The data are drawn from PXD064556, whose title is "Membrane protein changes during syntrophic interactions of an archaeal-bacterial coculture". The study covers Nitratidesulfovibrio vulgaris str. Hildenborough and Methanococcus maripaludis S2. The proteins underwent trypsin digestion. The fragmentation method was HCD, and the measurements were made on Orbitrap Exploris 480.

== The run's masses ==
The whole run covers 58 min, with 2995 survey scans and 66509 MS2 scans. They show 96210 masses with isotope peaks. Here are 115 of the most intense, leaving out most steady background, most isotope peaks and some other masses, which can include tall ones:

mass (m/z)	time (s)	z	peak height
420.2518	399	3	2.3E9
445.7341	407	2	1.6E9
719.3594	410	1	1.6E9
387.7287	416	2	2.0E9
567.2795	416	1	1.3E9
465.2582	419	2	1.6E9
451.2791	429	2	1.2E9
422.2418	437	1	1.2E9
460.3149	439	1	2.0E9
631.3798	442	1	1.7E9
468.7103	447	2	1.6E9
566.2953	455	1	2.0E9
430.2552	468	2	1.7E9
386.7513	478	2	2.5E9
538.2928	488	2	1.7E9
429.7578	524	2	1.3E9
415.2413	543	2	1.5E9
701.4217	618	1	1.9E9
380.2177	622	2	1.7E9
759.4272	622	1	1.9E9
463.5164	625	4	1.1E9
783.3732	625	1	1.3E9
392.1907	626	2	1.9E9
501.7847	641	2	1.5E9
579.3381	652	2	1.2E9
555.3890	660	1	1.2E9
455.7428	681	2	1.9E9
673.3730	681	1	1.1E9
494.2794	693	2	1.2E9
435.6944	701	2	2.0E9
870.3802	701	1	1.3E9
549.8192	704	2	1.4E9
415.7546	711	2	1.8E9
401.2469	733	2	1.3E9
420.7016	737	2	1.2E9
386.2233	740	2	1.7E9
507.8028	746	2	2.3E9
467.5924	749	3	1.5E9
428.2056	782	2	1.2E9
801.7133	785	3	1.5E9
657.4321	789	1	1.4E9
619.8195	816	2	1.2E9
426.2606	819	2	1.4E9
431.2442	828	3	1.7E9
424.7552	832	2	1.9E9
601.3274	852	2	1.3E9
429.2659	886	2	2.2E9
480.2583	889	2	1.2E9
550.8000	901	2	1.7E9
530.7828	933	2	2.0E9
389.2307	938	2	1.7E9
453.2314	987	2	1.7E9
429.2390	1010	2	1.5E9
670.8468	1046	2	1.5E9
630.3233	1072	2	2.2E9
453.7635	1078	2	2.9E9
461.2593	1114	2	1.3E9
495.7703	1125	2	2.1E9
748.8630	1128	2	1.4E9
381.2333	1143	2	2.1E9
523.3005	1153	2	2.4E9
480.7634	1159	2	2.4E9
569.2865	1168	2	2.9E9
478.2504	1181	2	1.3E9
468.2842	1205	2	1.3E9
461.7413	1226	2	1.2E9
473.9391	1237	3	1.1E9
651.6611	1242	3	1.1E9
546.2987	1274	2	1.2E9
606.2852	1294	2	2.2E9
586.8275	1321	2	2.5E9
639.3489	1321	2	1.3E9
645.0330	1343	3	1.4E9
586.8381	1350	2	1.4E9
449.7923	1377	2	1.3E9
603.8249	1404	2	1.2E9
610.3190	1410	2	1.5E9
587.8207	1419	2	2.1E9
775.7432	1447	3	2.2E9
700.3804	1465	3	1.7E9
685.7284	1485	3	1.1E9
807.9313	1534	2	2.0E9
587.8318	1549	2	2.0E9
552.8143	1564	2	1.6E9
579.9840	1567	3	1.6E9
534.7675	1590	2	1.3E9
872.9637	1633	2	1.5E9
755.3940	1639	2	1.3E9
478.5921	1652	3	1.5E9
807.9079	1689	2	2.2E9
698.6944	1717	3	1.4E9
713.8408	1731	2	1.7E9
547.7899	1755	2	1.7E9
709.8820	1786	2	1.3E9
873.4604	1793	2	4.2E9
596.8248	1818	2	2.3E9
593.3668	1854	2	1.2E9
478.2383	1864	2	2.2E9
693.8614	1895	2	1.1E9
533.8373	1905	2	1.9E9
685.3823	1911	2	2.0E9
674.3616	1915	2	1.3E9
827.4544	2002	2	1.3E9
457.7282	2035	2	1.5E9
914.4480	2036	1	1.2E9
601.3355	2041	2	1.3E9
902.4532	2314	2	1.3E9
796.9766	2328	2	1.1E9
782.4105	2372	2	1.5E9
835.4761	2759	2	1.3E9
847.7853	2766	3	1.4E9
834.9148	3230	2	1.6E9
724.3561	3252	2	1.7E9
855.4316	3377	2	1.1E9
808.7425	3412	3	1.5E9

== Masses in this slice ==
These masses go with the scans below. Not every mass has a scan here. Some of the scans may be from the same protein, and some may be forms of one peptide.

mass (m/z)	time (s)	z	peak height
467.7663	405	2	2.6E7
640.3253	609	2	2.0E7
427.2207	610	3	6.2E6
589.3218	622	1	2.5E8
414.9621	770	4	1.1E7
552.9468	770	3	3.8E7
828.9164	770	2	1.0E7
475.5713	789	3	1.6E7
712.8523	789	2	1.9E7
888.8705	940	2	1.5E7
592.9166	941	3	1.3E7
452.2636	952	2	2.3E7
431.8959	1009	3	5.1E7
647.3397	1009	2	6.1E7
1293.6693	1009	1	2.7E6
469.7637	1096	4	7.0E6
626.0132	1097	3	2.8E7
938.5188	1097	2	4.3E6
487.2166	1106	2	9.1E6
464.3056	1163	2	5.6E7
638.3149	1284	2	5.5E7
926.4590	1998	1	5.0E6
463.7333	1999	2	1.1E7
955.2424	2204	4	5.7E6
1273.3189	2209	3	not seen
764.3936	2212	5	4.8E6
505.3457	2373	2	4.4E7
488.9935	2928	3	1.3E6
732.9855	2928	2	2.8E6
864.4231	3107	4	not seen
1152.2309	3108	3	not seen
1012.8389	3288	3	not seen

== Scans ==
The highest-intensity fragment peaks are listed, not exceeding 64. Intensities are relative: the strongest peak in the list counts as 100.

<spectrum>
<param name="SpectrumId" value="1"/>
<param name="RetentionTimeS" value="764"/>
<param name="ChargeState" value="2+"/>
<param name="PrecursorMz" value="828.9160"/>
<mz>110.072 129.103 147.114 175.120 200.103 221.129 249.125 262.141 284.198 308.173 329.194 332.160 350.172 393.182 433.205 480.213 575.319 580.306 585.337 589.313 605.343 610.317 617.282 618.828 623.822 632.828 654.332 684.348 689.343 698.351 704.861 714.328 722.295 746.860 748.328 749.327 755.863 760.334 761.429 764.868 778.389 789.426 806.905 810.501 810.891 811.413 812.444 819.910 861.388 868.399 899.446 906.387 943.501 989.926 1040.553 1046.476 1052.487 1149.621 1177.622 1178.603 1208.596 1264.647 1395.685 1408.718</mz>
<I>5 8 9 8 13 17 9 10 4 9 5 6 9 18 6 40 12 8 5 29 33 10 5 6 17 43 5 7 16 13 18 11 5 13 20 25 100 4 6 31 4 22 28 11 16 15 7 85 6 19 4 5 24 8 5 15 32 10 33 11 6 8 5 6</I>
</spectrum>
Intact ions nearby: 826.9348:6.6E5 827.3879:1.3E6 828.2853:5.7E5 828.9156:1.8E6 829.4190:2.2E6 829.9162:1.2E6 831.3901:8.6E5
Peptide candidates:
- TFTVRPSPGPHSMDK (0.99)
Protein: Small ribosomal subunit protein eS4 (rps4e, P62428, Methanococcus maripaludis)
Explained peaks: 110.072 imm(H); 129.103 y1-H2O; 147.114 y1; 221.129 a2; 249.125 b2; 262.141 y2; 332.160 b3-H2O; 350.172 b3; 393.182 y3; 480.213 y4; 580.306 b11-H2O++; 589.313 b11++; 605.343 b5; 617.282 y5; 623.822 b12-H2O++; 632.828 b12++; 654.332 y12++; 689.343 b13-H2O++; 698.351 b13++; 704.861 y13++; 714.328 y6; 746.860 b14-H2O++; 755.863 b14++; 761.429 a7; 778.389 y14++; 789.426 b7; 819.910 precursor-H2O++; 868.399 y8; 943.501 b9; 1040.553 b10; 1052.487 y10; 1149.621 a11; 1177.622 b11; 1208.596 y11; 1264.647 b12; 1395.685 b13; 1408.718 y13

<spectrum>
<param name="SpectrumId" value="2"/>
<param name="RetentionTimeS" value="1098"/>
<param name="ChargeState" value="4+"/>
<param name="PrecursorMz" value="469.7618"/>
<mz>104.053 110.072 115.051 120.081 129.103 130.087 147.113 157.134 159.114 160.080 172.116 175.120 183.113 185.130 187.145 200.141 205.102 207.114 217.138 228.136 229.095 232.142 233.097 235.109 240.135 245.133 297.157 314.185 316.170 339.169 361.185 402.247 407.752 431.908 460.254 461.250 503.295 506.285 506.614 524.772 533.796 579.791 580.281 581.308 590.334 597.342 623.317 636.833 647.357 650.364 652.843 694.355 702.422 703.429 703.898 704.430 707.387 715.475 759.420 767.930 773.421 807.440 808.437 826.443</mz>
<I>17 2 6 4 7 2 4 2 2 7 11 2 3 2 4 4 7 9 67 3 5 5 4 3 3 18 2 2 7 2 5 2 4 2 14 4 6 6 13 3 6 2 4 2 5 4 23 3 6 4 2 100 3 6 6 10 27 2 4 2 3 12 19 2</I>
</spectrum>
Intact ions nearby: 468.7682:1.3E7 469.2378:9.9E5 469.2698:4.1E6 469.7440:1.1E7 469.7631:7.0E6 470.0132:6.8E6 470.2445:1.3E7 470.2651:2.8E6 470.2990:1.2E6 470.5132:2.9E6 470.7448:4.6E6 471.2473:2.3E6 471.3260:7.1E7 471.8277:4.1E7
Peptide candidates:
- GGNIQLNLHDGRNQIVK (0.90)
Protein: Small ribosomal subunit protein eS4 (rps4e, P62428, Methanococcus maripaludis)
Explained peaks: 110.072 imm(H); 115.051 b2; 129.103 y1-H2O; 130.087 y1-NH3; 147.113 y1; 229.095 b3; 407.752 y7++; 431.908 y11+++; 533.796 y9++; 590.334 y10++; 647.357 y11++; 703.898 y12++; 759.420 y13-NH3++; 767.930 y13++
Probable co-eluting peptide: MTGFTVQR, charge 2, m/z 470.24; its peaks: 175.120 y1; 233.097 b2; 402.247 y3; 503.295 y4; 650.364 y5; 707.387 y6; 808.437 y7

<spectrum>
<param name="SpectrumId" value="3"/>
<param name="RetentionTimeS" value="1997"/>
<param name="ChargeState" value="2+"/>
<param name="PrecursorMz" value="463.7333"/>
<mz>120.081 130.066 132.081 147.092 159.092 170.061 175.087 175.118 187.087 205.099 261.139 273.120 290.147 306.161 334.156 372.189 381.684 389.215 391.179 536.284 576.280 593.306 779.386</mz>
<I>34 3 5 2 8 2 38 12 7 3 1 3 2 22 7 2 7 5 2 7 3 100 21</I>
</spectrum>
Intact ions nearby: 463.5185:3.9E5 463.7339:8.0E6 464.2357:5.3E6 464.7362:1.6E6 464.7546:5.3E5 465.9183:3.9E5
Peptide candidates:
- FWGFVDR (0.99)
Protein: Signal peptidase I (lepB, Q72E75, Nitratidesulfovibrio vulgaris)
Explained peaks: 120.081 imm(F); 159.092 imm(W); 175.118 y1; 205.099 int. GF; 273.120 y2-NH3; 290.147 y2; 306.161 a2; 334.156 b2; 372.189 y3-NH3; 381.684 y6-NH3++; 389.215 y3; 391.179 b3; 536.284 y4; 576.280 y5-NH3; 593.306 y5; 779.386 y6

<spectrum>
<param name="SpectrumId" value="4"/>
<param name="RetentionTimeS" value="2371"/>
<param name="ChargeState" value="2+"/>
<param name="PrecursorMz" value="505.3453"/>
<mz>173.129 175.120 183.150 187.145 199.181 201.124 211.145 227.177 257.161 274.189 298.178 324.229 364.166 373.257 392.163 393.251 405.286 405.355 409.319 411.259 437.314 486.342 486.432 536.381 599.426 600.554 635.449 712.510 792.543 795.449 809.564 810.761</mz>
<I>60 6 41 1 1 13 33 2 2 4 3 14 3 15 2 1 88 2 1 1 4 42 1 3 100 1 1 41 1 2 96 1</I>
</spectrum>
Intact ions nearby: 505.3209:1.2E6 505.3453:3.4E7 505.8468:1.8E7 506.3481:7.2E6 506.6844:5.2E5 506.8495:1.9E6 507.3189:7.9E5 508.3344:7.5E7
Peptide candidates:
- SLPLLLVVR (0.99)
Protein: Small ribosomal subunit protein eS4 (rps4e, P62428, Methanococcus maripaludis)
Explained peaks: 173.129 a2; 175.120 y1; 183.150 int. LP-CO; 199.181 int. LL-CO; 201.124 b2; 211.145 int. LP; 227.177 int. LL; 257.161 y2-NH3; 274.189 y2; 298.178 b3; 324.229 int. LPL; 373.257 y3; 393.251 b4-H2O; 405.286 y7++; 411.259 b4; 437.314 int. LPLL; 486.342 y4; 536.381 int. PLLLV; 599.426 y5; 635.449 int. PLLLVV; 712.510 y6; 792.543 y7-NH3; 809.564 y7

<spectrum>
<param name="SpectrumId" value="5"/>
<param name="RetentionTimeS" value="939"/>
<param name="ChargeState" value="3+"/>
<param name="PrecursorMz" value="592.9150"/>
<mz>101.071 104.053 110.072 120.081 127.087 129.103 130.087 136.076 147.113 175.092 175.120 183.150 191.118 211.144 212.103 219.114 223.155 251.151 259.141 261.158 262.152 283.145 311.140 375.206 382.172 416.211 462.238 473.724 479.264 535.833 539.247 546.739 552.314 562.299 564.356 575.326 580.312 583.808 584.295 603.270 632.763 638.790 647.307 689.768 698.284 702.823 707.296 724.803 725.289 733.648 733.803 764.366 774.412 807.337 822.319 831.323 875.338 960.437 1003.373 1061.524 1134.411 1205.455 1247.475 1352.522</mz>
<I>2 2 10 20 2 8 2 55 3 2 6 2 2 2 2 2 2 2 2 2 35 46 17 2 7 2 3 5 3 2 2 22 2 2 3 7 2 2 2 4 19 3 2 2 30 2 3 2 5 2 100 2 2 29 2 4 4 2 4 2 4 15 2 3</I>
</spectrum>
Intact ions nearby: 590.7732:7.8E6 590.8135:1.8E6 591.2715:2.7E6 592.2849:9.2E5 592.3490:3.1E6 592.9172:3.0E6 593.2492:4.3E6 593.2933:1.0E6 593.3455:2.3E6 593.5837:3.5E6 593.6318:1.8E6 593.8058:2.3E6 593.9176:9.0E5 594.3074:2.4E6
Peptide candidates:
- YFAMGDNRDDSQDSR (0.99)
Protein: Signal peptidase I (lepB, Q72E75, Nitratidesulfovibrio vulgaris)
Explained peaks: 101.071 imm(Q); 104.053 imm(M); 120.081 imm(F); 136.076 imm(Y); 175.120 y1; 191.118 int. FA-CO; 219.114 int. FA; 262.152 y2; 283.145 a2; 311.140 b2; 546.739 y9++; 632.763 y11++; 689.768 y12-NH3++; 698.284 y12++; 707.296 y6; 724.803 y13-H2O++; 725.289 y13-NH3++; 733.803 y13++; 807.337 y14++; 822.319 y7

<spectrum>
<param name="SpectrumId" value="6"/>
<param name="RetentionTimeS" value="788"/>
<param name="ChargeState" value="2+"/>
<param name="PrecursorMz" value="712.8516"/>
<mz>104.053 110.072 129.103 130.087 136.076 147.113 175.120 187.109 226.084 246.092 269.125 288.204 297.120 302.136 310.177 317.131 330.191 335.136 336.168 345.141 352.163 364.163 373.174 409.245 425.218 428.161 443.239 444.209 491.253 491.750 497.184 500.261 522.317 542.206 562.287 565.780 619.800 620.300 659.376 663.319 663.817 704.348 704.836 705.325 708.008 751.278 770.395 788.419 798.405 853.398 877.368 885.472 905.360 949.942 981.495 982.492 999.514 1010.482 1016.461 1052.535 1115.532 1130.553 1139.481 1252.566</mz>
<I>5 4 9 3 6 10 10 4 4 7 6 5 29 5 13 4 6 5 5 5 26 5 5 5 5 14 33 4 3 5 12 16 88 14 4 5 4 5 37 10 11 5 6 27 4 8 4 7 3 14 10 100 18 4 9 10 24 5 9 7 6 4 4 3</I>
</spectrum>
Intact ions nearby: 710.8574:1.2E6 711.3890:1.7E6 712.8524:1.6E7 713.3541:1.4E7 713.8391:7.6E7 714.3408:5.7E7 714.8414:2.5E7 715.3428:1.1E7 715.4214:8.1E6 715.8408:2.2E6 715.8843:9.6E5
Peptide candidates:
- VSDAAKAEEDVYK (0.99)
Protein: Small ribosomal subunit protein eS4 (rps4e, P62428, Methanococcus maripaludis)
Explained peaks: 129.103 y1-H2O; 130.087 y1-NH3; 136.076 imm(Y); 147.113 y1; 187.109 b2; 302.136 b3; 310.177 y2; 373.174 b4; 409.245 y3; 444.209 b5; 491.253 y8++; 562.287 y10++; 619.800 y11++; 620.300 y11++ 13C; 663.319 y12++; 663.817 y12++ 13C; 704.348 precursor-NH3++; 853.398 y7; 981.495 y8; 982.492 y8 13C; 1016.461 b10; 1052.535 y9; 1115.532 b11

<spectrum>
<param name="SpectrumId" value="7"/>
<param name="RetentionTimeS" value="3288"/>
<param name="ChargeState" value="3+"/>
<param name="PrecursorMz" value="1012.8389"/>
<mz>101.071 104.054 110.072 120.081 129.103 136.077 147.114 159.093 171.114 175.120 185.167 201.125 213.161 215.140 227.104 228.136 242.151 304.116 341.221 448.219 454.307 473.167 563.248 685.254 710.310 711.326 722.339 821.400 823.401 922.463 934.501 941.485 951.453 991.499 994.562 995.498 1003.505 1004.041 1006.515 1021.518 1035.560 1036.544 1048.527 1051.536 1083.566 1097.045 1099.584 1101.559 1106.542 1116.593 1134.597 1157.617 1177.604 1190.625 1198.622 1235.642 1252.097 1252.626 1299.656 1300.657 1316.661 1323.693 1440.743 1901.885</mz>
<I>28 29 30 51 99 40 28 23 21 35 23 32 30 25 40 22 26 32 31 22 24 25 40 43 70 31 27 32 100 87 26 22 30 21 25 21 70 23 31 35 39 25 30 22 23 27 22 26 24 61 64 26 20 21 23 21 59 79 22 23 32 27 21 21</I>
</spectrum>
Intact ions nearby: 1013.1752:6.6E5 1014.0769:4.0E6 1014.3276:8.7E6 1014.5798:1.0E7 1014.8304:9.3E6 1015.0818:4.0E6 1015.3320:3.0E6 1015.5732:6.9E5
Peptide candidates:
- HPAGLMDVLSIPEMDETYLVLFDESGR at M+2 (0.99)
Protein: Small ribosomal subunit protein eS4 (rps4e, P62428, Methanococcus maripaludis)
Explained peaks: 104.054 imm(M); 110.072 imm(H); 120.081 imm(F); 136.077 imm(Y); 171.114 int. GL; 175.120 y1; 185.167 int. VL-CO; 201.125 int. LS; 213.161 int. VL; 227.104 int. PE; 242.151 int. AGL; 448.219 y4; 563.248 y5; 710.310 y6; 722.339 b7; 821.400 b8; 823.401 y7; 922.463 y8; 934.501 b9; 1003.505 b10-H2O; 1021.518 b10; 1035.560 y9; 1106.542 b20++; 1116.593 b11-H2O; 1134.597 b11; 1198.622 y10; 1299.656 y11; 1300.657 y11 13C

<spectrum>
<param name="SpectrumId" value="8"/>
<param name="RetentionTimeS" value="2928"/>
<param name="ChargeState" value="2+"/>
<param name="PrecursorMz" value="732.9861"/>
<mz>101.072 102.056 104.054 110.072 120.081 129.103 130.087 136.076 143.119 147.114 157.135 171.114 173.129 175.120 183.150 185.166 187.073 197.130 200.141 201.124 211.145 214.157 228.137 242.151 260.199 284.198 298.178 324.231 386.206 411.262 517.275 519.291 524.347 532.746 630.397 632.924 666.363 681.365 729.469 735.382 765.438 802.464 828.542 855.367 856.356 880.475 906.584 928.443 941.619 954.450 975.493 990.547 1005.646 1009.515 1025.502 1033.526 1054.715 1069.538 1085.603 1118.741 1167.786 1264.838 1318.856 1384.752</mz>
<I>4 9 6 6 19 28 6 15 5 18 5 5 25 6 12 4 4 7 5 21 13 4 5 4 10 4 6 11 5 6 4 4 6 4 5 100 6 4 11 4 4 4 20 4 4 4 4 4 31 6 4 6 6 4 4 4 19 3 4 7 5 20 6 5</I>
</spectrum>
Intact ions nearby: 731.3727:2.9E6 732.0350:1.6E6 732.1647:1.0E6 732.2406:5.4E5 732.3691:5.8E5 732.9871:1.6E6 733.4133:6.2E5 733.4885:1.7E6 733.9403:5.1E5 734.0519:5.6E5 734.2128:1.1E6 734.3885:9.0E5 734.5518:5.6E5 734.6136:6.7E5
Against scan 4, this peptide measures about 455.28 Da heavier. Recurring here: scan 4's b2, b3 and b4. Moved by the same mass: that scan's y1 to 630.397 (y5 here), y2 to 729.469 (y6 here), y3 to 828.542 (y7 here), y4 to 941.619 (y8 here), y6 to 1167.786 (y10 here).
Peptide candidates:
- SLPLLLVVRDVLK (0.99)
Protein: Small ribosomal subunit protein eS4 (rps4e, P62428, Methanococcus maripaludis)
Explained peaks: 129.103 y1-H2O; 130.087 y1-NH3; 147.114 y1; 173.129 a2; 183.150 int. LP-CO; 201.124 b2; 211.145 int. LP; 260.199 y2; 298.178 b3; 324.231 int. LPL; 411.262 b4; 524.347 b5; 630.397 y5; 632.924 y11++; 729.469 y6; 828.542 y7; 941.619 y8; 1167.786 y10; 1264.838 y11; 1318.856 b12

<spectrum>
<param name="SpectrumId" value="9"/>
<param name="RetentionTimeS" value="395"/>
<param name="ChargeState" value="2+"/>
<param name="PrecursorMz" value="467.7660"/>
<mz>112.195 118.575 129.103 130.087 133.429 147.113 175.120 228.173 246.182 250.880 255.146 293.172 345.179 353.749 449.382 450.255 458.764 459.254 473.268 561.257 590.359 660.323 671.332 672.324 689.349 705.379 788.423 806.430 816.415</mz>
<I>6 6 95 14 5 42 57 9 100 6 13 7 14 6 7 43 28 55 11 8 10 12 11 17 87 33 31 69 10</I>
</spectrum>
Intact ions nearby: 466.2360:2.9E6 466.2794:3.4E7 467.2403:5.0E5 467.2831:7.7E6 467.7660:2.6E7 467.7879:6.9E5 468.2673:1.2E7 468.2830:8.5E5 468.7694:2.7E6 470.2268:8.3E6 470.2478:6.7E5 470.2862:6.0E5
Peptide candidates:
- KTDKTDVK (0.99)
Protein: Small ribosomal subunit protein eS4 (rps4e, P62428, Methanococcus maripaludis)
Explained peaks: 129.103 y1-H2O; 130.087 y1-NH3; 147.113 y1; 228.173 y2-H2O; 246.182 y2; 345.179 b3; 458.764 precursor-H2O++; 459.254 precursor-NH3++; 473.268 b4; 590.359 y5; 671.332 b6-H2O; 672.324 b6-NH3; 689.349 b6; 705.379 y6; 788.423 b7; 806.430 y7

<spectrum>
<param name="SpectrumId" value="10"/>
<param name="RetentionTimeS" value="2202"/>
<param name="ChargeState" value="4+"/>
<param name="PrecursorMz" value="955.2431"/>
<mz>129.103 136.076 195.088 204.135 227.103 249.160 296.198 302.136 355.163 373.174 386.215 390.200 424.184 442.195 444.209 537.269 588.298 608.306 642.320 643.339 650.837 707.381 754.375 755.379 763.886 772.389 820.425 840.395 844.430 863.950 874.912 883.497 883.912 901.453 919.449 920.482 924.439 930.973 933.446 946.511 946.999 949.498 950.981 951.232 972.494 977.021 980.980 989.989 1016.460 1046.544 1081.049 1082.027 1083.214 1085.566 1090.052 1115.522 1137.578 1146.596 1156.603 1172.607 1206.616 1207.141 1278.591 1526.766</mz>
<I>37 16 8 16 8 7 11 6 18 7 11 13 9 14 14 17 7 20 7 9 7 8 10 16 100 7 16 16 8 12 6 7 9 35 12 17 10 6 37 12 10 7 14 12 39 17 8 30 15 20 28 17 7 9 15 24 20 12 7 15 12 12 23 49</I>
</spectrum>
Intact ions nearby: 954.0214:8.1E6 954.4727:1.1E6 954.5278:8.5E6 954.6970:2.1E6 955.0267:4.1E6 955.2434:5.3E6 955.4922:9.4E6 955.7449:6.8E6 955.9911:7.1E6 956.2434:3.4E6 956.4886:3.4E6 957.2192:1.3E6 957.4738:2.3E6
Relative to scan 6, the neutral mass is about 2393.25 Da heavier. Shared peaks include that scan's b3, b4, b5, b10 and b11.
Peptide candidates:
- VSDAAKAEEDVYKTGDSVLISIPEQSIAGHVAFGEGK (0.99)
Protein: Small ribosomal subunit protein eS4 (rps4e, P62428, Methanococcus maripaludis)
Explained peaks: 129.103 y1-H2O; 136.076 imm(Y); 195.088 int. GH; 204.135 y2; 227.103 int. PE; 302.136 b3; 355.163 b4-H2O; 373.174 b4; 390.200 y4; 442.195 int. PEQS; 444.209 b5; 537.269 y5; 608.306 y6; 642.320 y13-NH3++; 643.339 b7; 650.837 y13++; 707.381 y7; 754.375 b14++; 755.379 y15-NH3++; 763.886 y15++; 772.389 b8; 820.425 y16++; 840.395 b16++; 844.430 y8; 863.950 y17++; 874.912 b17-H2O++; 883.912 b17++; 901.453 y9; 920.482 y18++; 924.439 b18-H2O++; 933.446 b18++; 949.498 b27+++; 950.981 precursor-NH3++++; 951.232 precursor-NH3++++ 13C; 972.494 y10; 977.021 y19++; 980.980 b19-H2O++; 989.989 b19++; 1016.460 b10; 1046.544 b20++; 1081.049 b21-H2O++; 1085.566 y11; 1090.052 b21++; 1115.522 b11; 1137.578 b22-H2O++; 1146.596 b22++; 1172.607 y12; 1206.616 y24++; 1278.591 b12; 1526.766 y15

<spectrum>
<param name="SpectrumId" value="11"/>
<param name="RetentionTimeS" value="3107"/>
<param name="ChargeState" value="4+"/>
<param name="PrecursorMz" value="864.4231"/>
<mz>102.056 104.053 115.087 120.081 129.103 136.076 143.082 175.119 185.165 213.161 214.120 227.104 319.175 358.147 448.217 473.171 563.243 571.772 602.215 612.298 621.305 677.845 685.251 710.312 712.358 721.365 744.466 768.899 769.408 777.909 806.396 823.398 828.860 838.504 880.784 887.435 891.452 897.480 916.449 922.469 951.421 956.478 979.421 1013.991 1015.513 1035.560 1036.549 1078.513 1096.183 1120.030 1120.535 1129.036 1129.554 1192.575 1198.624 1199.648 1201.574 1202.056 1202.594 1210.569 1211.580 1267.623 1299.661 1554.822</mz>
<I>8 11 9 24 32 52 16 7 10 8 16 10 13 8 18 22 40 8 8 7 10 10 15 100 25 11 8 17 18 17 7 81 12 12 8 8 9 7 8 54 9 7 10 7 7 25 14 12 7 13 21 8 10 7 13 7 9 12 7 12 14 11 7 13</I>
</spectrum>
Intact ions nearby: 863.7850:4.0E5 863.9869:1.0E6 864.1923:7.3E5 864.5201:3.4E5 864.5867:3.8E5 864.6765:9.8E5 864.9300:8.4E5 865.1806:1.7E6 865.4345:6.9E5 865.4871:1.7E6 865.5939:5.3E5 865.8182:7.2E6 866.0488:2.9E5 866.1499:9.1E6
Peptide candidates:
- EYKHPAGLMDVLSIPEMDETYLVLFDESGR (0.99)
Protein: Small ribosomal subunit protein eS4 (rps4e, P62428, Methanococcus maripaludis)
Explained peaks: 102.056 a1; 104.053 imm(M); 120.081 imm(F); 136.076 imm(Y); 175.119 y1; 185.165 int. VL-CO; 213.161 int. VL; 227.104 int. PE; 319.175 y3; 358.147 int. PEM; 448.217 y4; 473.171 int. PEMD; 563.243 y5; 571.772 b10++; 602.215 int. PEMDE; 612.298 b11-H2O++; 621.305 b11++; 677.845 b12++; 710.312 y6; 712.358 b13-H2O++; 721.365 b13++; 768.899 b14-H2O++; 777.909 b14++; 823.398 y7; 922.469 y8; 956.478 b17++; 1013.991 b18++; 1035.560 y9; 1078.513 b19++; 1120.030 b20-H2O++; 1120.535 b20-NH3++; 1129.036 b20++; 1198.624 y10; 1201.574 b21-H2O++; 1202.056 b21-NH3++; 1210.569 b21++; 1299.661 y11; 1554.822 b14

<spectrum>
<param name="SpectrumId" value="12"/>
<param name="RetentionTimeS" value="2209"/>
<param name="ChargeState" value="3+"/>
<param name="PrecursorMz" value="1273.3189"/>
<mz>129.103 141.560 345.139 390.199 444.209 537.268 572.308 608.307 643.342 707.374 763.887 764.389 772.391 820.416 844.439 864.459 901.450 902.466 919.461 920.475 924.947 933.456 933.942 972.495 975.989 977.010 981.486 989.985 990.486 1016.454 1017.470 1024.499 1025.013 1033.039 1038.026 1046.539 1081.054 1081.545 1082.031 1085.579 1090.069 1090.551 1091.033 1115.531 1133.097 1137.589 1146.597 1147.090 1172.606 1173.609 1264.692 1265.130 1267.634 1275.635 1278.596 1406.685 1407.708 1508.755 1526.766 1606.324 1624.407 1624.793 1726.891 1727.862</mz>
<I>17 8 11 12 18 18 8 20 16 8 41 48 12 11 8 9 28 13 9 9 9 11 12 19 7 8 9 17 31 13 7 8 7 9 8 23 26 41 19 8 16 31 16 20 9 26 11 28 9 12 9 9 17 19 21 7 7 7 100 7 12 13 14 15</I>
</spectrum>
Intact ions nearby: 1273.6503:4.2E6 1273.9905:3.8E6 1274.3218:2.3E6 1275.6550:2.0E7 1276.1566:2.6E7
The same neutral mass as scan 10, at another charge and at about the same time. Recurring here: scan 10's y10, y11, y12, y15, y15++, y16++, y18++ and y19++.
Peptide candidates:
- VSDAAKAEEDVYKTGDSVLISIPEQSIAGHVAFGEGK (0.99)
Protein: Small ribosomal subunit protein eS4 (rps4e, P62428, Methanococcus maripaludis)
Explained peaks: 129.103 y1-H2O; 345.139 int. EQS; 390.199 y4; 444.209 b5; 537.268 y5; 572.308 b6; 608.307 y6; 643.342 b7; 707.374 y7; 763.887 y15++; 764.389 y15++ 13C; 772.391 b8; 820.416 y16++; 844.439 y8; 901.450 y9; 920.475 y18++; 924.947 b18-NH3++; 933.456 b18++; 972.495 y10; 977.010 y19++; 981.486 b19-NH3++; 989.985 b19++; 990.486 b19++ 13C; 1016.454 b10; 1038.026 b20-NH3++; 1046.539 b20++; 1081.054 b21-H2O++; 1081.545 b21-NH3++; 1085.579 y11; 1115.531 b11; 1137.589 b22-H2O++; 1146.597 b22++; 1147.090 y23-H2O++; 1172.606 y12; 1173.609 y12 13C; 1267.634 precursor-NH3+++; 1278.596 b12; 1406.685 b13; 1508.755 y15-H2O; 1526.766 y15; 1726.891 y17

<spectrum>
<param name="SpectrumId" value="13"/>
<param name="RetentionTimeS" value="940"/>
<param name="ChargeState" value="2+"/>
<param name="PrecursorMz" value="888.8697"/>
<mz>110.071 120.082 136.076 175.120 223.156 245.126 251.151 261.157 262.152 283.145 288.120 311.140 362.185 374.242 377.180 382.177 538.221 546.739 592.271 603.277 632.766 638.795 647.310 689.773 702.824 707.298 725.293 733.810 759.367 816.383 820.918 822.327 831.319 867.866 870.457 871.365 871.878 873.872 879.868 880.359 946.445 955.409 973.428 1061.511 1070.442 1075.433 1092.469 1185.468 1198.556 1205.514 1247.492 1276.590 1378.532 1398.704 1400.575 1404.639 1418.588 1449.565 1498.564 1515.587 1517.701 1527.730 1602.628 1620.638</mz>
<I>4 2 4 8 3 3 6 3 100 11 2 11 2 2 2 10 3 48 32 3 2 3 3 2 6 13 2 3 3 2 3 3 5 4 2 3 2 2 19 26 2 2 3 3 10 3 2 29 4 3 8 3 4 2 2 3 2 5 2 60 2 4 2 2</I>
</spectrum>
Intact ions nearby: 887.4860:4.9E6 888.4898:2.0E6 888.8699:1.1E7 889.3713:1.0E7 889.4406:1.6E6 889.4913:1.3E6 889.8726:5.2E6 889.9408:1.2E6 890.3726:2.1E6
Same neutral mass as scan 5, in a different charge state and at about the same time. Shared peaks include that scan's b2, y1, y2, y6, y7, y9++, y11++ and y13++.
Peptide candidates:
- YFAMGDNRDDSQDSR (0.99)
Protein: Signal peptidase I (lepB, Q72E75, Nitratidesulfovibrio vulgaris)
Explained peaks: 120.082 imm(F); 136.076 imm(Y); 175.120 y1; 245.126 y2-NH3; 262.152 y2; 283.145 a2; 311.140 b2; 377.180 y3; 382.177 b3; 538.221 y9-NH3++; 546.739 y9++; 592.271 y5; 632.766 y11++; 689.773 y12-NH3++; 707.298 y6; 725.293 y13-NH3++; 733.810 y13++; 822.327 y7; 879.868 precursor-H2O++; 880.359 precursor-NH3++; 955.409 b8; 1070.442 b9; 1092.469 y9; 1185.468 b10; 1247.492 y11-NH3; 1378.532 y12-NH3; 1449.565 y13-NH3; 1498.564 b13-NH3; 1515.587 b13; 1602.628 b14
Probable co-eluting peptide: HLESLHNDMQAQLNK, charge 2, m/z 889.44; its peaks: 251.151 b2; 261.157 y2; 374.242 y3; 946.445 b8; 1061.511 y9; 1404.639 b12; 1527.730 y13

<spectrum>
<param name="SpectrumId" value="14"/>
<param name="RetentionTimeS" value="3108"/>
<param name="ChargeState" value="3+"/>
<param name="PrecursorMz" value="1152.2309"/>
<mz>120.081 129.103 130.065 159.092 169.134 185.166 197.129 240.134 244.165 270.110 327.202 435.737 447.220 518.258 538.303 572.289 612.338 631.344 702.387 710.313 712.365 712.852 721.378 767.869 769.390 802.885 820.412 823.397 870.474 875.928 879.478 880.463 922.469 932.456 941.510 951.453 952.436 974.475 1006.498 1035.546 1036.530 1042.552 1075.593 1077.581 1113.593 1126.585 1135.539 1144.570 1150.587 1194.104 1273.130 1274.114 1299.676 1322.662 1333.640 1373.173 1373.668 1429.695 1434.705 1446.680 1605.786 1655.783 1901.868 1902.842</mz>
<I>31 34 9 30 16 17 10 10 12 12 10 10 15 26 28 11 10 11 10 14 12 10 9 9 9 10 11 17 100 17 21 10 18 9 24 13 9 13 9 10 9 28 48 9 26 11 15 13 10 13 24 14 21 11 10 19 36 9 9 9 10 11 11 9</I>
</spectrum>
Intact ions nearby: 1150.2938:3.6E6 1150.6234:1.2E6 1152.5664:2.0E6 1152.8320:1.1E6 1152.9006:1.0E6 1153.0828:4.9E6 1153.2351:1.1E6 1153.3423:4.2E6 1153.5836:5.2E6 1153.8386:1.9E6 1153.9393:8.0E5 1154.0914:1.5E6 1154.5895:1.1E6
Same neutral mass as scan 11, at another charge and at about the same time. Recurring here: scan 11's y6, y7, y8, y9 and y11.
Peptide candidates:
- EYKHPAGLMDVLSIPEMDETYLVLFDESGR (0.60)
Protein: Small ribosomal subunit protein eS4 (rps4e, P62428, Methanococcus maripaludis), if the peptide is right
Explained peaks: 120.081 imm(F); 710.313 y6; 712.365 b13-H2O++; 712.852 b13-NH3++; 769.390 b14-NH3++; 823.397 y7; 922.469 y8; 1035.546 y9; 1299.676 y11; 1373.173 b24++; 1373.668 b24++ 13C

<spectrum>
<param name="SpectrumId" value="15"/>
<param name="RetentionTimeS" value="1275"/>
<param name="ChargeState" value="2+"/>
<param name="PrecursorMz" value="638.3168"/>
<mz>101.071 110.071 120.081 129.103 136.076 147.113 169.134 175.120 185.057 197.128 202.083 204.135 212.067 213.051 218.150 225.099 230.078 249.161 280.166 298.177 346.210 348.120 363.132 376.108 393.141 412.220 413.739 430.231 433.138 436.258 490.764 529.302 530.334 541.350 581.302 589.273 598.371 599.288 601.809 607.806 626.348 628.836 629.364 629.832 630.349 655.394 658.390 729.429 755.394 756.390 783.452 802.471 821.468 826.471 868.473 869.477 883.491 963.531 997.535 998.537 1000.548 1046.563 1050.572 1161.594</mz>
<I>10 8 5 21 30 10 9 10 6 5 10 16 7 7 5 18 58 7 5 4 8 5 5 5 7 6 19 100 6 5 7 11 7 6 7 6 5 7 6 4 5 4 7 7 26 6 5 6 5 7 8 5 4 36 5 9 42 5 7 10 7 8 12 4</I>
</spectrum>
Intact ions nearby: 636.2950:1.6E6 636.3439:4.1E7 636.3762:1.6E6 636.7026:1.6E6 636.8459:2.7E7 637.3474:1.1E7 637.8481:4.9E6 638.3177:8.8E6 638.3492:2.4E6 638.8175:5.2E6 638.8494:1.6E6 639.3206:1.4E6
Peptide candidates:
- DNYGPVTVPEGK (0.99)
Protein: Signal peptidase I (lepB, Q72E75, Nitratidesulfovibrio vulgaris)
Explained peaks: 129.103 y1-H2O; 136.076 imm(Y); 147.113 y1; 169.134 int. PV-CO; 197.128 int. PV; 202.083 a2; 204.135 y2; 212.067 b2-H2O; 213.051 b2-NH3; 230.078 b2; 280.166 int. PVT-H2O; 298.177 int. PVT; 393.141 b3; 412.220 y4-H2O; 413.739 y8++; 430.231 y4; 433.138 b4-NH3; 529.302 y5; 630.349 y6; 826.471 y8; 883.491 y9; 1046.563 y10

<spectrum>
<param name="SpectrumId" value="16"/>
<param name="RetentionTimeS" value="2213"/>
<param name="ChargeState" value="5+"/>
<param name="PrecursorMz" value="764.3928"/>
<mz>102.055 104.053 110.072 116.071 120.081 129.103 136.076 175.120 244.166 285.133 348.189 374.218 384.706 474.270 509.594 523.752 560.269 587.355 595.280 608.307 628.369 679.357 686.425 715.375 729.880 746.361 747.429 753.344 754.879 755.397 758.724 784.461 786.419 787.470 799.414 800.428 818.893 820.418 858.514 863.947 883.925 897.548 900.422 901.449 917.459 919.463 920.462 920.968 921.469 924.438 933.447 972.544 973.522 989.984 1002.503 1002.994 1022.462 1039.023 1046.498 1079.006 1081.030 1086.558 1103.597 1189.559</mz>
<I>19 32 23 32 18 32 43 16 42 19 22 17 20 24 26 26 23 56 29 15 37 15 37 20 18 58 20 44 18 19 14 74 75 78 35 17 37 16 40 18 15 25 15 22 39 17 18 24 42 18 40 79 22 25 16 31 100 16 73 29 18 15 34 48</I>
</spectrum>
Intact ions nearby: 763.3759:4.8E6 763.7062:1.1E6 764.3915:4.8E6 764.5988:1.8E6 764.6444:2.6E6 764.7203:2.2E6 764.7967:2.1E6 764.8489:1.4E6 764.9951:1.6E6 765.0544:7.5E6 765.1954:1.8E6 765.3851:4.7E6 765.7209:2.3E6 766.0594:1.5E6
The same neutral mass as scan 12, in a different charge state and at about the same time. Recurring here: scan 12's b18++, b19++, y6, y9 and y16++.
Peptide candidates:
- VSDAAKAEEDVYKTGDSVLISIPEQSIAGHVAFGEGK (0.60)
Protein: Small ribosomal subunit protein eS4 (rps4e, P62428, Methanococcus maripaludis), if the peptide is right
Explained peaks: 102.055 imm(E); 110.072 imm(H); 120.081 imm(F); 129.103 y1-H2O; 136.076 imm(Y); 509.594 y15+++; 608.307 y6; 754.879 y15-H2O++; 820.418 y16++; 863.947 y17++; 883.925 b17++; 901.449 y9; 924.438 b18-H2O++; 933.447 b18++; 989.984 b19++; 1081.030 b21-H2O++

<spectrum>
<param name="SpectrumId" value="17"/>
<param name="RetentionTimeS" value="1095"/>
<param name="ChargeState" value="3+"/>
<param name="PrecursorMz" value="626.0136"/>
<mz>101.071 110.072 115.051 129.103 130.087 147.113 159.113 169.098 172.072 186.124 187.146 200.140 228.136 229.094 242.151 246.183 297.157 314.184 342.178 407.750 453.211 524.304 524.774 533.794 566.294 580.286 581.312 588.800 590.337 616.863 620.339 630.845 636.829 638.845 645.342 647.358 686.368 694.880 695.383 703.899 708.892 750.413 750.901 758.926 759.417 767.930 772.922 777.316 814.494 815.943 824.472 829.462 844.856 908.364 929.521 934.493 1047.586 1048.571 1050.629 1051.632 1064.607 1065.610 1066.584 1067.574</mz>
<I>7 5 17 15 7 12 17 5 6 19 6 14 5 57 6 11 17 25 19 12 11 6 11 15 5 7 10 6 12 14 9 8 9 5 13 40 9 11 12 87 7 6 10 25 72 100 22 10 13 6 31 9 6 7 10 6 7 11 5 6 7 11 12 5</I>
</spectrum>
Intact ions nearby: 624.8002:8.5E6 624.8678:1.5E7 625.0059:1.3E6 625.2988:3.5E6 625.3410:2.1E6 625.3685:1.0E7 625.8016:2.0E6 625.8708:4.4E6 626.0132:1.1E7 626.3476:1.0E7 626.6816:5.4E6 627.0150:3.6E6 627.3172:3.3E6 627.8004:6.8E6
Same neutral mass as scan 2, at another charge and at about the same time. Shared peaks include that scan's b3, y1, y7++, y9++, y10++, y11++, y12++ and y13++.
Peptide candidates:
- GGNIQLNLHDGRNQIVK (0.99)
Protein: Small ribosomal subunit protein eS4 (rps4e, P62428, Methanococcus maripaludis)
Explained peaks: 101.071 imm(Q); 110.072 imm(H); 115.051 b2; 129.103 y1-H2O; 130.087 y1-NH3; 147.113 y1; 172.072 int. GN; 200.140 int. NI-CO; 228.136 int. NI; 229.094 b3; 242.151 int. IQ; 246.183 y2; 314.184 a4; 342.178 b4; 407.750 y7++; 453.211 b5-NH3; 533.794 y9++; 566.294 b6-NH3; 590.337 y10++; 620.339 precursor-NH3+++; 638.845 y11-NH3++; 647.358 y11++; 695.383 y12-NH3++; 703.899 y12++; 758.926 y13-H2O++; 759.417 y13-NH3++; 767.930 y13++; 814.494 y7; 824.472 y14++; 929.521 y8; 1048.571 y9-H2O; 1066.584 y9

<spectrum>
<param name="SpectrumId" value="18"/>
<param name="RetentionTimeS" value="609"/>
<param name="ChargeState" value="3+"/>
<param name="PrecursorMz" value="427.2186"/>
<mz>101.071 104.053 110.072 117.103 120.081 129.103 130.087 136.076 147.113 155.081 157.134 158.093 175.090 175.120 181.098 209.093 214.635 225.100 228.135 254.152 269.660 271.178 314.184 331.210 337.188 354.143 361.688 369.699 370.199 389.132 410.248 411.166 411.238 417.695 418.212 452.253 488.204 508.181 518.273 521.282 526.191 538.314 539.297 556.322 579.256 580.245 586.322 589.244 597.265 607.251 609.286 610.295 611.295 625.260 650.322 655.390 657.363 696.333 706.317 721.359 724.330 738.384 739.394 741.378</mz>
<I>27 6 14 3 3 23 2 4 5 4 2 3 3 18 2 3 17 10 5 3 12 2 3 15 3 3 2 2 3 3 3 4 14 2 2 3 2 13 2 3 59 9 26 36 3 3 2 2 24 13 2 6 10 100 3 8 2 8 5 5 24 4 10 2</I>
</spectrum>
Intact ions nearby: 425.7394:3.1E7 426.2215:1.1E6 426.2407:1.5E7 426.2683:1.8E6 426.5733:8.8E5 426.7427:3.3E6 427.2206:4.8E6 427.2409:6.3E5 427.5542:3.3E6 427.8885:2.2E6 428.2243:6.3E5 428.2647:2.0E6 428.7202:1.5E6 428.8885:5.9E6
Peptide candidates:
- HSEGDVVQPGVR (0.99)
Protein: Signal peptidase I (lepB, Q72E75, Nitratidesulfovibrio vulgaris)
Explained peaks: 101.071 imm(Q); 110.072 imm(H); 155.081 int. PG; 158.093 y1-NH3; 175.120 y1; 214.635 y4++; 225.100 b2; 228.135 int. VQ; 254.152 int. PGV; 314.184 y3-NH3; 331.210 y3; 354.143 b3; 389.132 int. SEGD; 411.166 b4; 411.238 y4-NH3; 417.695 b8-H2O++; 508.181 b5-H2O; 526.191 b5; 539.297 y5-NH3; 556.322 y5; 597.265 a6; 607.251 b6-H2O; 625.260 b6; 655.390 y6; 696.333 a7; 706.317 b7-H2O; 724.330 b7

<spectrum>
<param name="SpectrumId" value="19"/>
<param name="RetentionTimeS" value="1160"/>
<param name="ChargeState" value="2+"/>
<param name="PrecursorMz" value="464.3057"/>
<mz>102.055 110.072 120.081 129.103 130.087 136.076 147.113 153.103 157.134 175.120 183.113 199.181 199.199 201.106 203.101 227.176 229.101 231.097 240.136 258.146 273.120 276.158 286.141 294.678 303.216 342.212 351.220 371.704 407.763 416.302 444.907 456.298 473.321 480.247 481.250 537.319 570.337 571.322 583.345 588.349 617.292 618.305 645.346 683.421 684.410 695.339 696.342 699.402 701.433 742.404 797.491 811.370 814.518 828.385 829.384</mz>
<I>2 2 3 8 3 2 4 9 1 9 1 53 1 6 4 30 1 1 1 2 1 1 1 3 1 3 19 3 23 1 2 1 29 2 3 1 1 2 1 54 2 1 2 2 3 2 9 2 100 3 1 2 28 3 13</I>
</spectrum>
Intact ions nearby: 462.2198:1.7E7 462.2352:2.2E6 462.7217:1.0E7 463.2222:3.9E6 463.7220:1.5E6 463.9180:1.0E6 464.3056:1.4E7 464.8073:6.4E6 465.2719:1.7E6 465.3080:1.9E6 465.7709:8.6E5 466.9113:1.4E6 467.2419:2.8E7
Peptide candidates:
- ILIDGLKR (0.99)
Protein: Small ribosomal subunit protein eS4 (rps4e, P62428, Methanococcus maripaludis)
Explained peaks: 175.120 y1; 199.181 a2; 227.176 b2; 286.141 int. IDG; 294.678 y5++; 303.216 y2; 342.212 y6-H2O++; 351.220 y6++; 407.763 y7++; 416.302 y3; 456.298 y4-NH3; 473.321 y4; 570.337 y5-H2O; 571.322 y5-NH3; 588.349 y5; 683.421 y6-H2O; 684.410 y6-NH3; 701.433 y6; 797.491 y7-NH3; 814.518 y7

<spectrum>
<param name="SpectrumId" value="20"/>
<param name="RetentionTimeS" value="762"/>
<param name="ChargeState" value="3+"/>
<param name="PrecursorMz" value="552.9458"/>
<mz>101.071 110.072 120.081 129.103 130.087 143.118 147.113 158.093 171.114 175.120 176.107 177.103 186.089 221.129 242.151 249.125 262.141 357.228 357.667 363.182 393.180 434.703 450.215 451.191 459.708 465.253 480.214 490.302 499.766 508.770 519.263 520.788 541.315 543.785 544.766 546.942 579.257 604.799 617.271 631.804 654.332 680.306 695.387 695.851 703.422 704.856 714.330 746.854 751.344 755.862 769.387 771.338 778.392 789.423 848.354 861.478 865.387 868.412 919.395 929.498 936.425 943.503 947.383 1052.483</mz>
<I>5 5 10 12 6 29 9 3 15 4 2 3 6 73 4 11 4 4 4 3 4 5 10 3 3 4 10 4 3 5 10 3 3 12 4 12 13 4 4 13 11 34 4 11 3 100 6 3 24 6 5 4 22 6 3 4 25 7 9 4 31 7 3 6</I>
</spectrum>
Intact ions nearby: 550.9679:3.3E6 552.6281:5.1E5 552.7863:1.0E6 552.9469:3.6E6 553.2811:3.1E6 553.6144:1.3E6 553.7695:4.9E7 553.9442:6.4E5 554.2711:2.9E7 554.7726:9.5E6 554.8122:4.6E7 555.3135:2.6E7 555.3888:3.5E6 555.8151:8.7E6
Same neutral mass as scan 1, in a different charge state and at about the same time. Recurring here: scan 1's y3, y4, y5, y6, y10, y12++, y13++ and y14++.
Peptide candidates:
- TFTVRPSPGPHSMDK (0.99)
Protein: Small ribosomal subunit protein eS4 (rps4e, P62428, Methanococcus maripaludis)
Explained peaks: 110.072 imm(H); 120.081 imm(F); 129.103 y1-H2O; 130.087 y1-NH3; 147.113 y1; 221.129 a2; 249.125 b2; 262.141 y2; 357.228 int. TVR; 357.667 y6++; 393.180 y3; 434.703 y8++; 480.214 y4; 519.263 y14+++; 520.788 b10++; 546.942 precursor-H2O+++; 604.799 y11++; 617.271 y5; 654.332 y12++; 695.851 y13-H2O++; 704.856 y13++; 714.330 y6; 746.854 b14-H2O++; 755.862 b14++; 769.387 y14-H2O++; 778.392 y14++; 789.423 b7; 943.503 b9; 1052.483 y10
Probable co-eluting peptide: GIANATESGMR, charge 2, m/z 553.77; its peaks: 171.114 b2; 175.120 y1; 242.151 b3; 363.182 y3; 450.215 y4; 579.257 y5; 680.306 y6; 751.344 y7; 865.387 y8; 936.425 y9

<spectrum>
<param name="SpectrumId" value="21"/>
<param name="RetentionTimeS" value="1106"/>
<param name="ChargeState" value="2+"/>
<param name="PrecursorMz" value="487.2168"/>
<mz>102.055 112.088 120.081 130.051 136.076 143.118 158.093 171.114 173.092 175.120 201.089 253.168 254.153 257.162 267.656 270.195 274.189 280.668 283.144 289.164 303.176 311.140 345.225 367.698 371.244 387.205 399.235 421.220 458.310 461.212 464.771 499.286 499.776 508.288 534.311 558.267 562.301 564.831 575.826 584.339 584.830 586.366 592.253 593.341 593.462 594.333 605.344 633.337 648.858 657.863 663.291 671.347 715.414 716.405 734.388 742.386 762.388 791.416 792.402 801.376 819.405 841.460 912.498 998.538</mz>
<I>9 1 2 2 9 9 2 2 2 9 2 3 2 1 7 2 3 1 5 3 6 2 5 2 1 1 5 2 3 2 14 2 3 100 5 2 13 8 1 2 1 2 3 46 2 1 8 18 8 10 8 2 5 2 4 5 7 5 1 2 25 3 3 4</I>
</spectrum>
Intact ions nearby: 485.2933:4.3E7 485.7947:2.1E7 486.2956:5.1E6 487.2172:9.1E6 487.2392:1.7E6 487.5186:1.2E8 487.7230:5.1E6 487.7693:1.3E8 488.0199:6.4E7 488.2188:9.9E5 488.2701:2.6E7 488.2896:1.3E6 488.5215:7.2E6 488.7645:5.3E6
Compared with scan 13, the neutral mass is about 803.31 Da lighter. Recurring here: scan 13's b2 and y1. Shifted by that mass: scan 13's y9 to 289.164 (y2 here).
Peptide candidates:
- YFAMGDNR (0.90)
Protein: Signal peptidase I (lepB, Q72E75, Nitratidesulfovibrio vulgaris)
Explained peaks: 112.088 imm(R-NH3); 120.081 imm(F); 136.076 imm(Y); 158.093 y1-NH3; 175.120 y1; 283.144 a2; 289.164 y2; 311.140 b2; 461.212 y4; 592.253 y5; 663.291 y6
Probable co-eluting peptide: LREYAEGISGREQLAVR, charge 4, m/z 487.52; its peaks: 270.195 b2; 274.189 y2; 345.225 y3; 399.235 b3; 458.310 y4; 562.301 b4; 586.366 y5; 633.337 b5; 715.414 y6; 819.405 b7

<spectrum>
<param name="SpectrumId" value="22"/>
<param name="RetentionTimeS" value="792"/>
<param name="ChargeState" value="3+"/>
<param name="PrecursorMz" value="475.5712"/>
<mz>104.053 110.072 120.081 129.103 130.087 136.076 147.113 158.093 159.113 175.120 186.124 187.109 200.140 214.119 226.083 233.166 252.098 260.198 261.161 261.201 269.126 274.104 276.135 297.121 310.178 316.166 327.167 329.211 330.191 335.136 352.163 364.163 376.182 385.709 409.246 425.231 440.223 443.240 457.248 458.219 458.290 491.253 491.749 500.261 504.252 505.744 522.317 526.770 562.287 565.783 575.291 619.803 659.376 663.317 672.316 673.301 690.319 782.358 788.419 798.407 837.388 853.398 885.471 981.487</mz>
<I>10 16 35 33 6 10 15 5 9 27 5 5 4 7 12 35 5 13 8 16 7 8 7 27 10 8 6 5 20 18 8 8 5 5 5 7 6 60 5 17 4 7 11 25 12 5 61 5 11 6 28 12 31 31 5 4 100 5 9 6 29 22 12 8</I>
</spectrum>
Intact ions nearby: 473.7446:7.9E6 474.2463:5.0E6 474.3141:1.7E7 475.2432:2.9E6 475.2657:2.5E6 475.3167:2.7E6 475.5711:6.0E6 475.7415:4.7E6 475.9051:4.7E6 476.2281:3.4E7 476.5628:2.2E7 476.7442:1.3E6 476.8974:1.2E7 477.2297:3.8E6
The same neutral mass as scan 6, at another charge and at about the same time. Shared peaks include scan 6's y2, y3, y7, y8, y8++, y10++, y11++ and y12++.
Peptide candidates:
- VSDAAKAEEDVYK (0.99)
Protein: Small ribosomal subunit protein eS4 (rps4e, P62428, Methanococcus maripaludis)
Explained peaks: 129.103 y1-H2O; 130.087 y1-NH3; 136.076 imm(Y); 147.113 y1; 159.113 a2; 187.109 b2; 310.178 y2; 409.246 y3; 491.253 y8++; 526.770 y9++; 562.287 y10++; 619.803 y11++; 663.317 y12++; 782.358 y6; 853.398 y7; 981.487 y8

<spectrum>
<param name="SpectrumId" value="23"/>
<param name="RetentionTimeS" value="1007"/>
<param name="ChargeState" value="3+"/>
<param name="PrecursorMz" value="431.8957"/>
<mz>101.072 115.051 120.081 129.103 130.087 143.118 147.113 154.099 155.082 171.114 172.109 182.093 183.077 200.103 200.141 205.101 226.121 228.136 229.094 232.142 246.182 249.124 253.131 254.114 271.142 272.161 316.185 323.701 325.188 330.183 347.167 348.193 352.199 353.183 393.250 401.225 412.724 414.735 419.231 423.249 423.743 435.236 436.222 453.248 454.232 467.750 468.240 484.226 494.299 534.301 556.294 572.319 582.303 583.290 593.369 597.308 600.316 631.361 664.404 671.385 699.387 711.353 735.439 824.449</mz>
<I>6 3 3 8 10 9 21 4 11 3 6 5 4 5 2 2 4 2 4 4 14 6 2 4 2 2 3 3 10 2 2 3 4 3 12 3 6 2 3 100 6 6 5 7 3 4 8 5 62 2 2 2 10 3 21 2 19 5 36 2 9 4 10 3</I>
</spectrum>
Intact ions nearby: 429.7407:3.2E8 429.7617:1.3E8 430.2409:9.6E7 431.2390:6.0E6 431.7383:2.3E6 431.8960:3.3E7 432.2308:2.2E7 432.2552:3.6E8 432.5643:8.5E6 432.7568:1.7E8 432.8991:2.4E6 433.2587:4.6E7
Against scan 2, this peptide measures about 582.35 Da lighter. Recurring here: scan 2's b2 and b3. Moved by the same mass, divided by the ion's charge: scan 2's y12++ to 412.724 (y7++ here).
Peptide candidates:
- GGNIQLNLHDGR (0.90)
Protein: Small ribosomal subunit protein eS4 (rps4e, P62428, Methanococcus maripaludis)
Explained peaks: 101.072 imm(Q); 115.051 b2; 229.094 b3; 232.142 y2; 347.167 y3; 412.724 y7++; 467.750 y8-H2O++; 468.240 y8-NH3++; 484.226 y4; 597.308 y5; 711.353 y6; 824.449 y7
Probable co-eluting peptide: QAAVTFVK, charge 2, m/z 432.26; its peaks: 147.113 y1; 200.103 b2; 246.182 y2; 271.142 b3; 393.250 y3; 494.299 y4; 593.369 y5; 664.404 y6; 735.439 y7

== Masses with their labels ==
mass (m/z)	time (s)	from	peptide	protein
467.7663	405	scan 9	KTDKTDVK	rps4e
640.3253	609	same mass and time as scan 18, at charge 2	HSEGDVVQPGVR	lepB
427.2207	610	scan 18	HSEGDVVQPGVR	lepB
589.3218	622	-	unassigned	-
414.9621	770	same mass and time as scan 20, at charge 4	TFTVRPSPGPHSMDK	rps4e
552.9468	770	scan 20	TFTVRPSPGPHSMDK	rps4e
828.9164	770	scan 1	TFTVRPSPGPHSMDK	rps4e
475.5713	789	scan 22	VSDAAKAEEDVYK	rps4e
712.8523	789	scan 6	VSDAAKAEEDVYK	rps4e
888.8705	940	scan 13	YFAMGDNRDDSQDSR	lepB
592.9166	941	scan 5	YFAMGDNRDDSQDSR	lepB
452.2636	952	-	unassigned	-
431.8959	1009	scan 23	GGNIQLNLHDGR	rps4e
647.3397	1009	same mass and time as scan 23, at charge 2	GGNIQLNLHDGR	rps4e
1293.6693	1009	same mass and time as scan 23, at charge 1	GGNIQLNLHDGR	rps4e
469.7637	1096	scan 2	GGNIQLNLHDGRNQIVK	rps4e
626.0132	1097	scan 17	GGNIQLNLHDGRNQIVK	rps4e
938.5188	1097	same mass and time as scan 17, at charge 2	GGNIQLNLHDGRNQIVK	rps4e
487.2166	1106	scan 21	YFAMGDNR	lepB
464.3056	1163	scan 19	ILIDGLKR	rps4e
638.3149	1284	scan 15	DNYGPVTVPEGK	lepB
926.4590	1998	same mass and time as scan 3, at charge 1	FWGFVDR	lepB
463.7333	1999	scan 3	FWGFVDR	lepB
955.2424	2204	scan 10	VSDAAKAEEDVYKTGDSVLISIPEQSIAGHVAFGEGK	rps4e
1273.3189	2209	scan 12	VSDAAKAEEDVYKTGDSVLISIPEQSIAGHVAFGEGK	rps4e
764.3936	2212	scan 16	VSDAAKAEEDVYKTGDSVLISIPEQSIAGHVAFGEGK (uncertain)	rps4e, if the peptide is right
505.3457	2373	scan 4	SLPLLLVVR	rps4e
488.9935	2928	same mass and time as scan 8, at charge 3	SLPLLLVVRDVLK	rps4e
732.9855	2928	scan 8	SLPLLLVVRDVLK	rps4e
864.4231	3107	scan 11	EYKHPAGLMDVLSIPEMDETYLVLFDESGR	rps4e
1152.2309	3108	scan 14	EYKHPAGLMDVLSIPEMDETYLVLFDESGR (uncertain)	rps4e, if the peptide is right
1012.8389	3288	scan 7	HPAGLMDVLSIPEMDETYLVLFDESGR at M+2	rps4e

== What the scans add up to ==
- Scans 1, 2, 4, 6, 7, 8, 9, 10, 11, 12, 17, 19, 20, 22 and 23: 11 peptides of Small ribosomal subunit protein eS4 (rps4e, P62428, Methanococcus maripaludis). These scans cover residues 27-54, 71-78, 80-109, 114-121 and 133-186 of its 244 residues. Scans 14 and 16 may belong here too.
- Scans 3, 5, 13, 15, 18 and 21: 5 peptides of Signal peptidase I (lepB, Q72E75, Nitratidesulfovibrio vulgaris). These scans cover residues 124-169 of its 199 residues.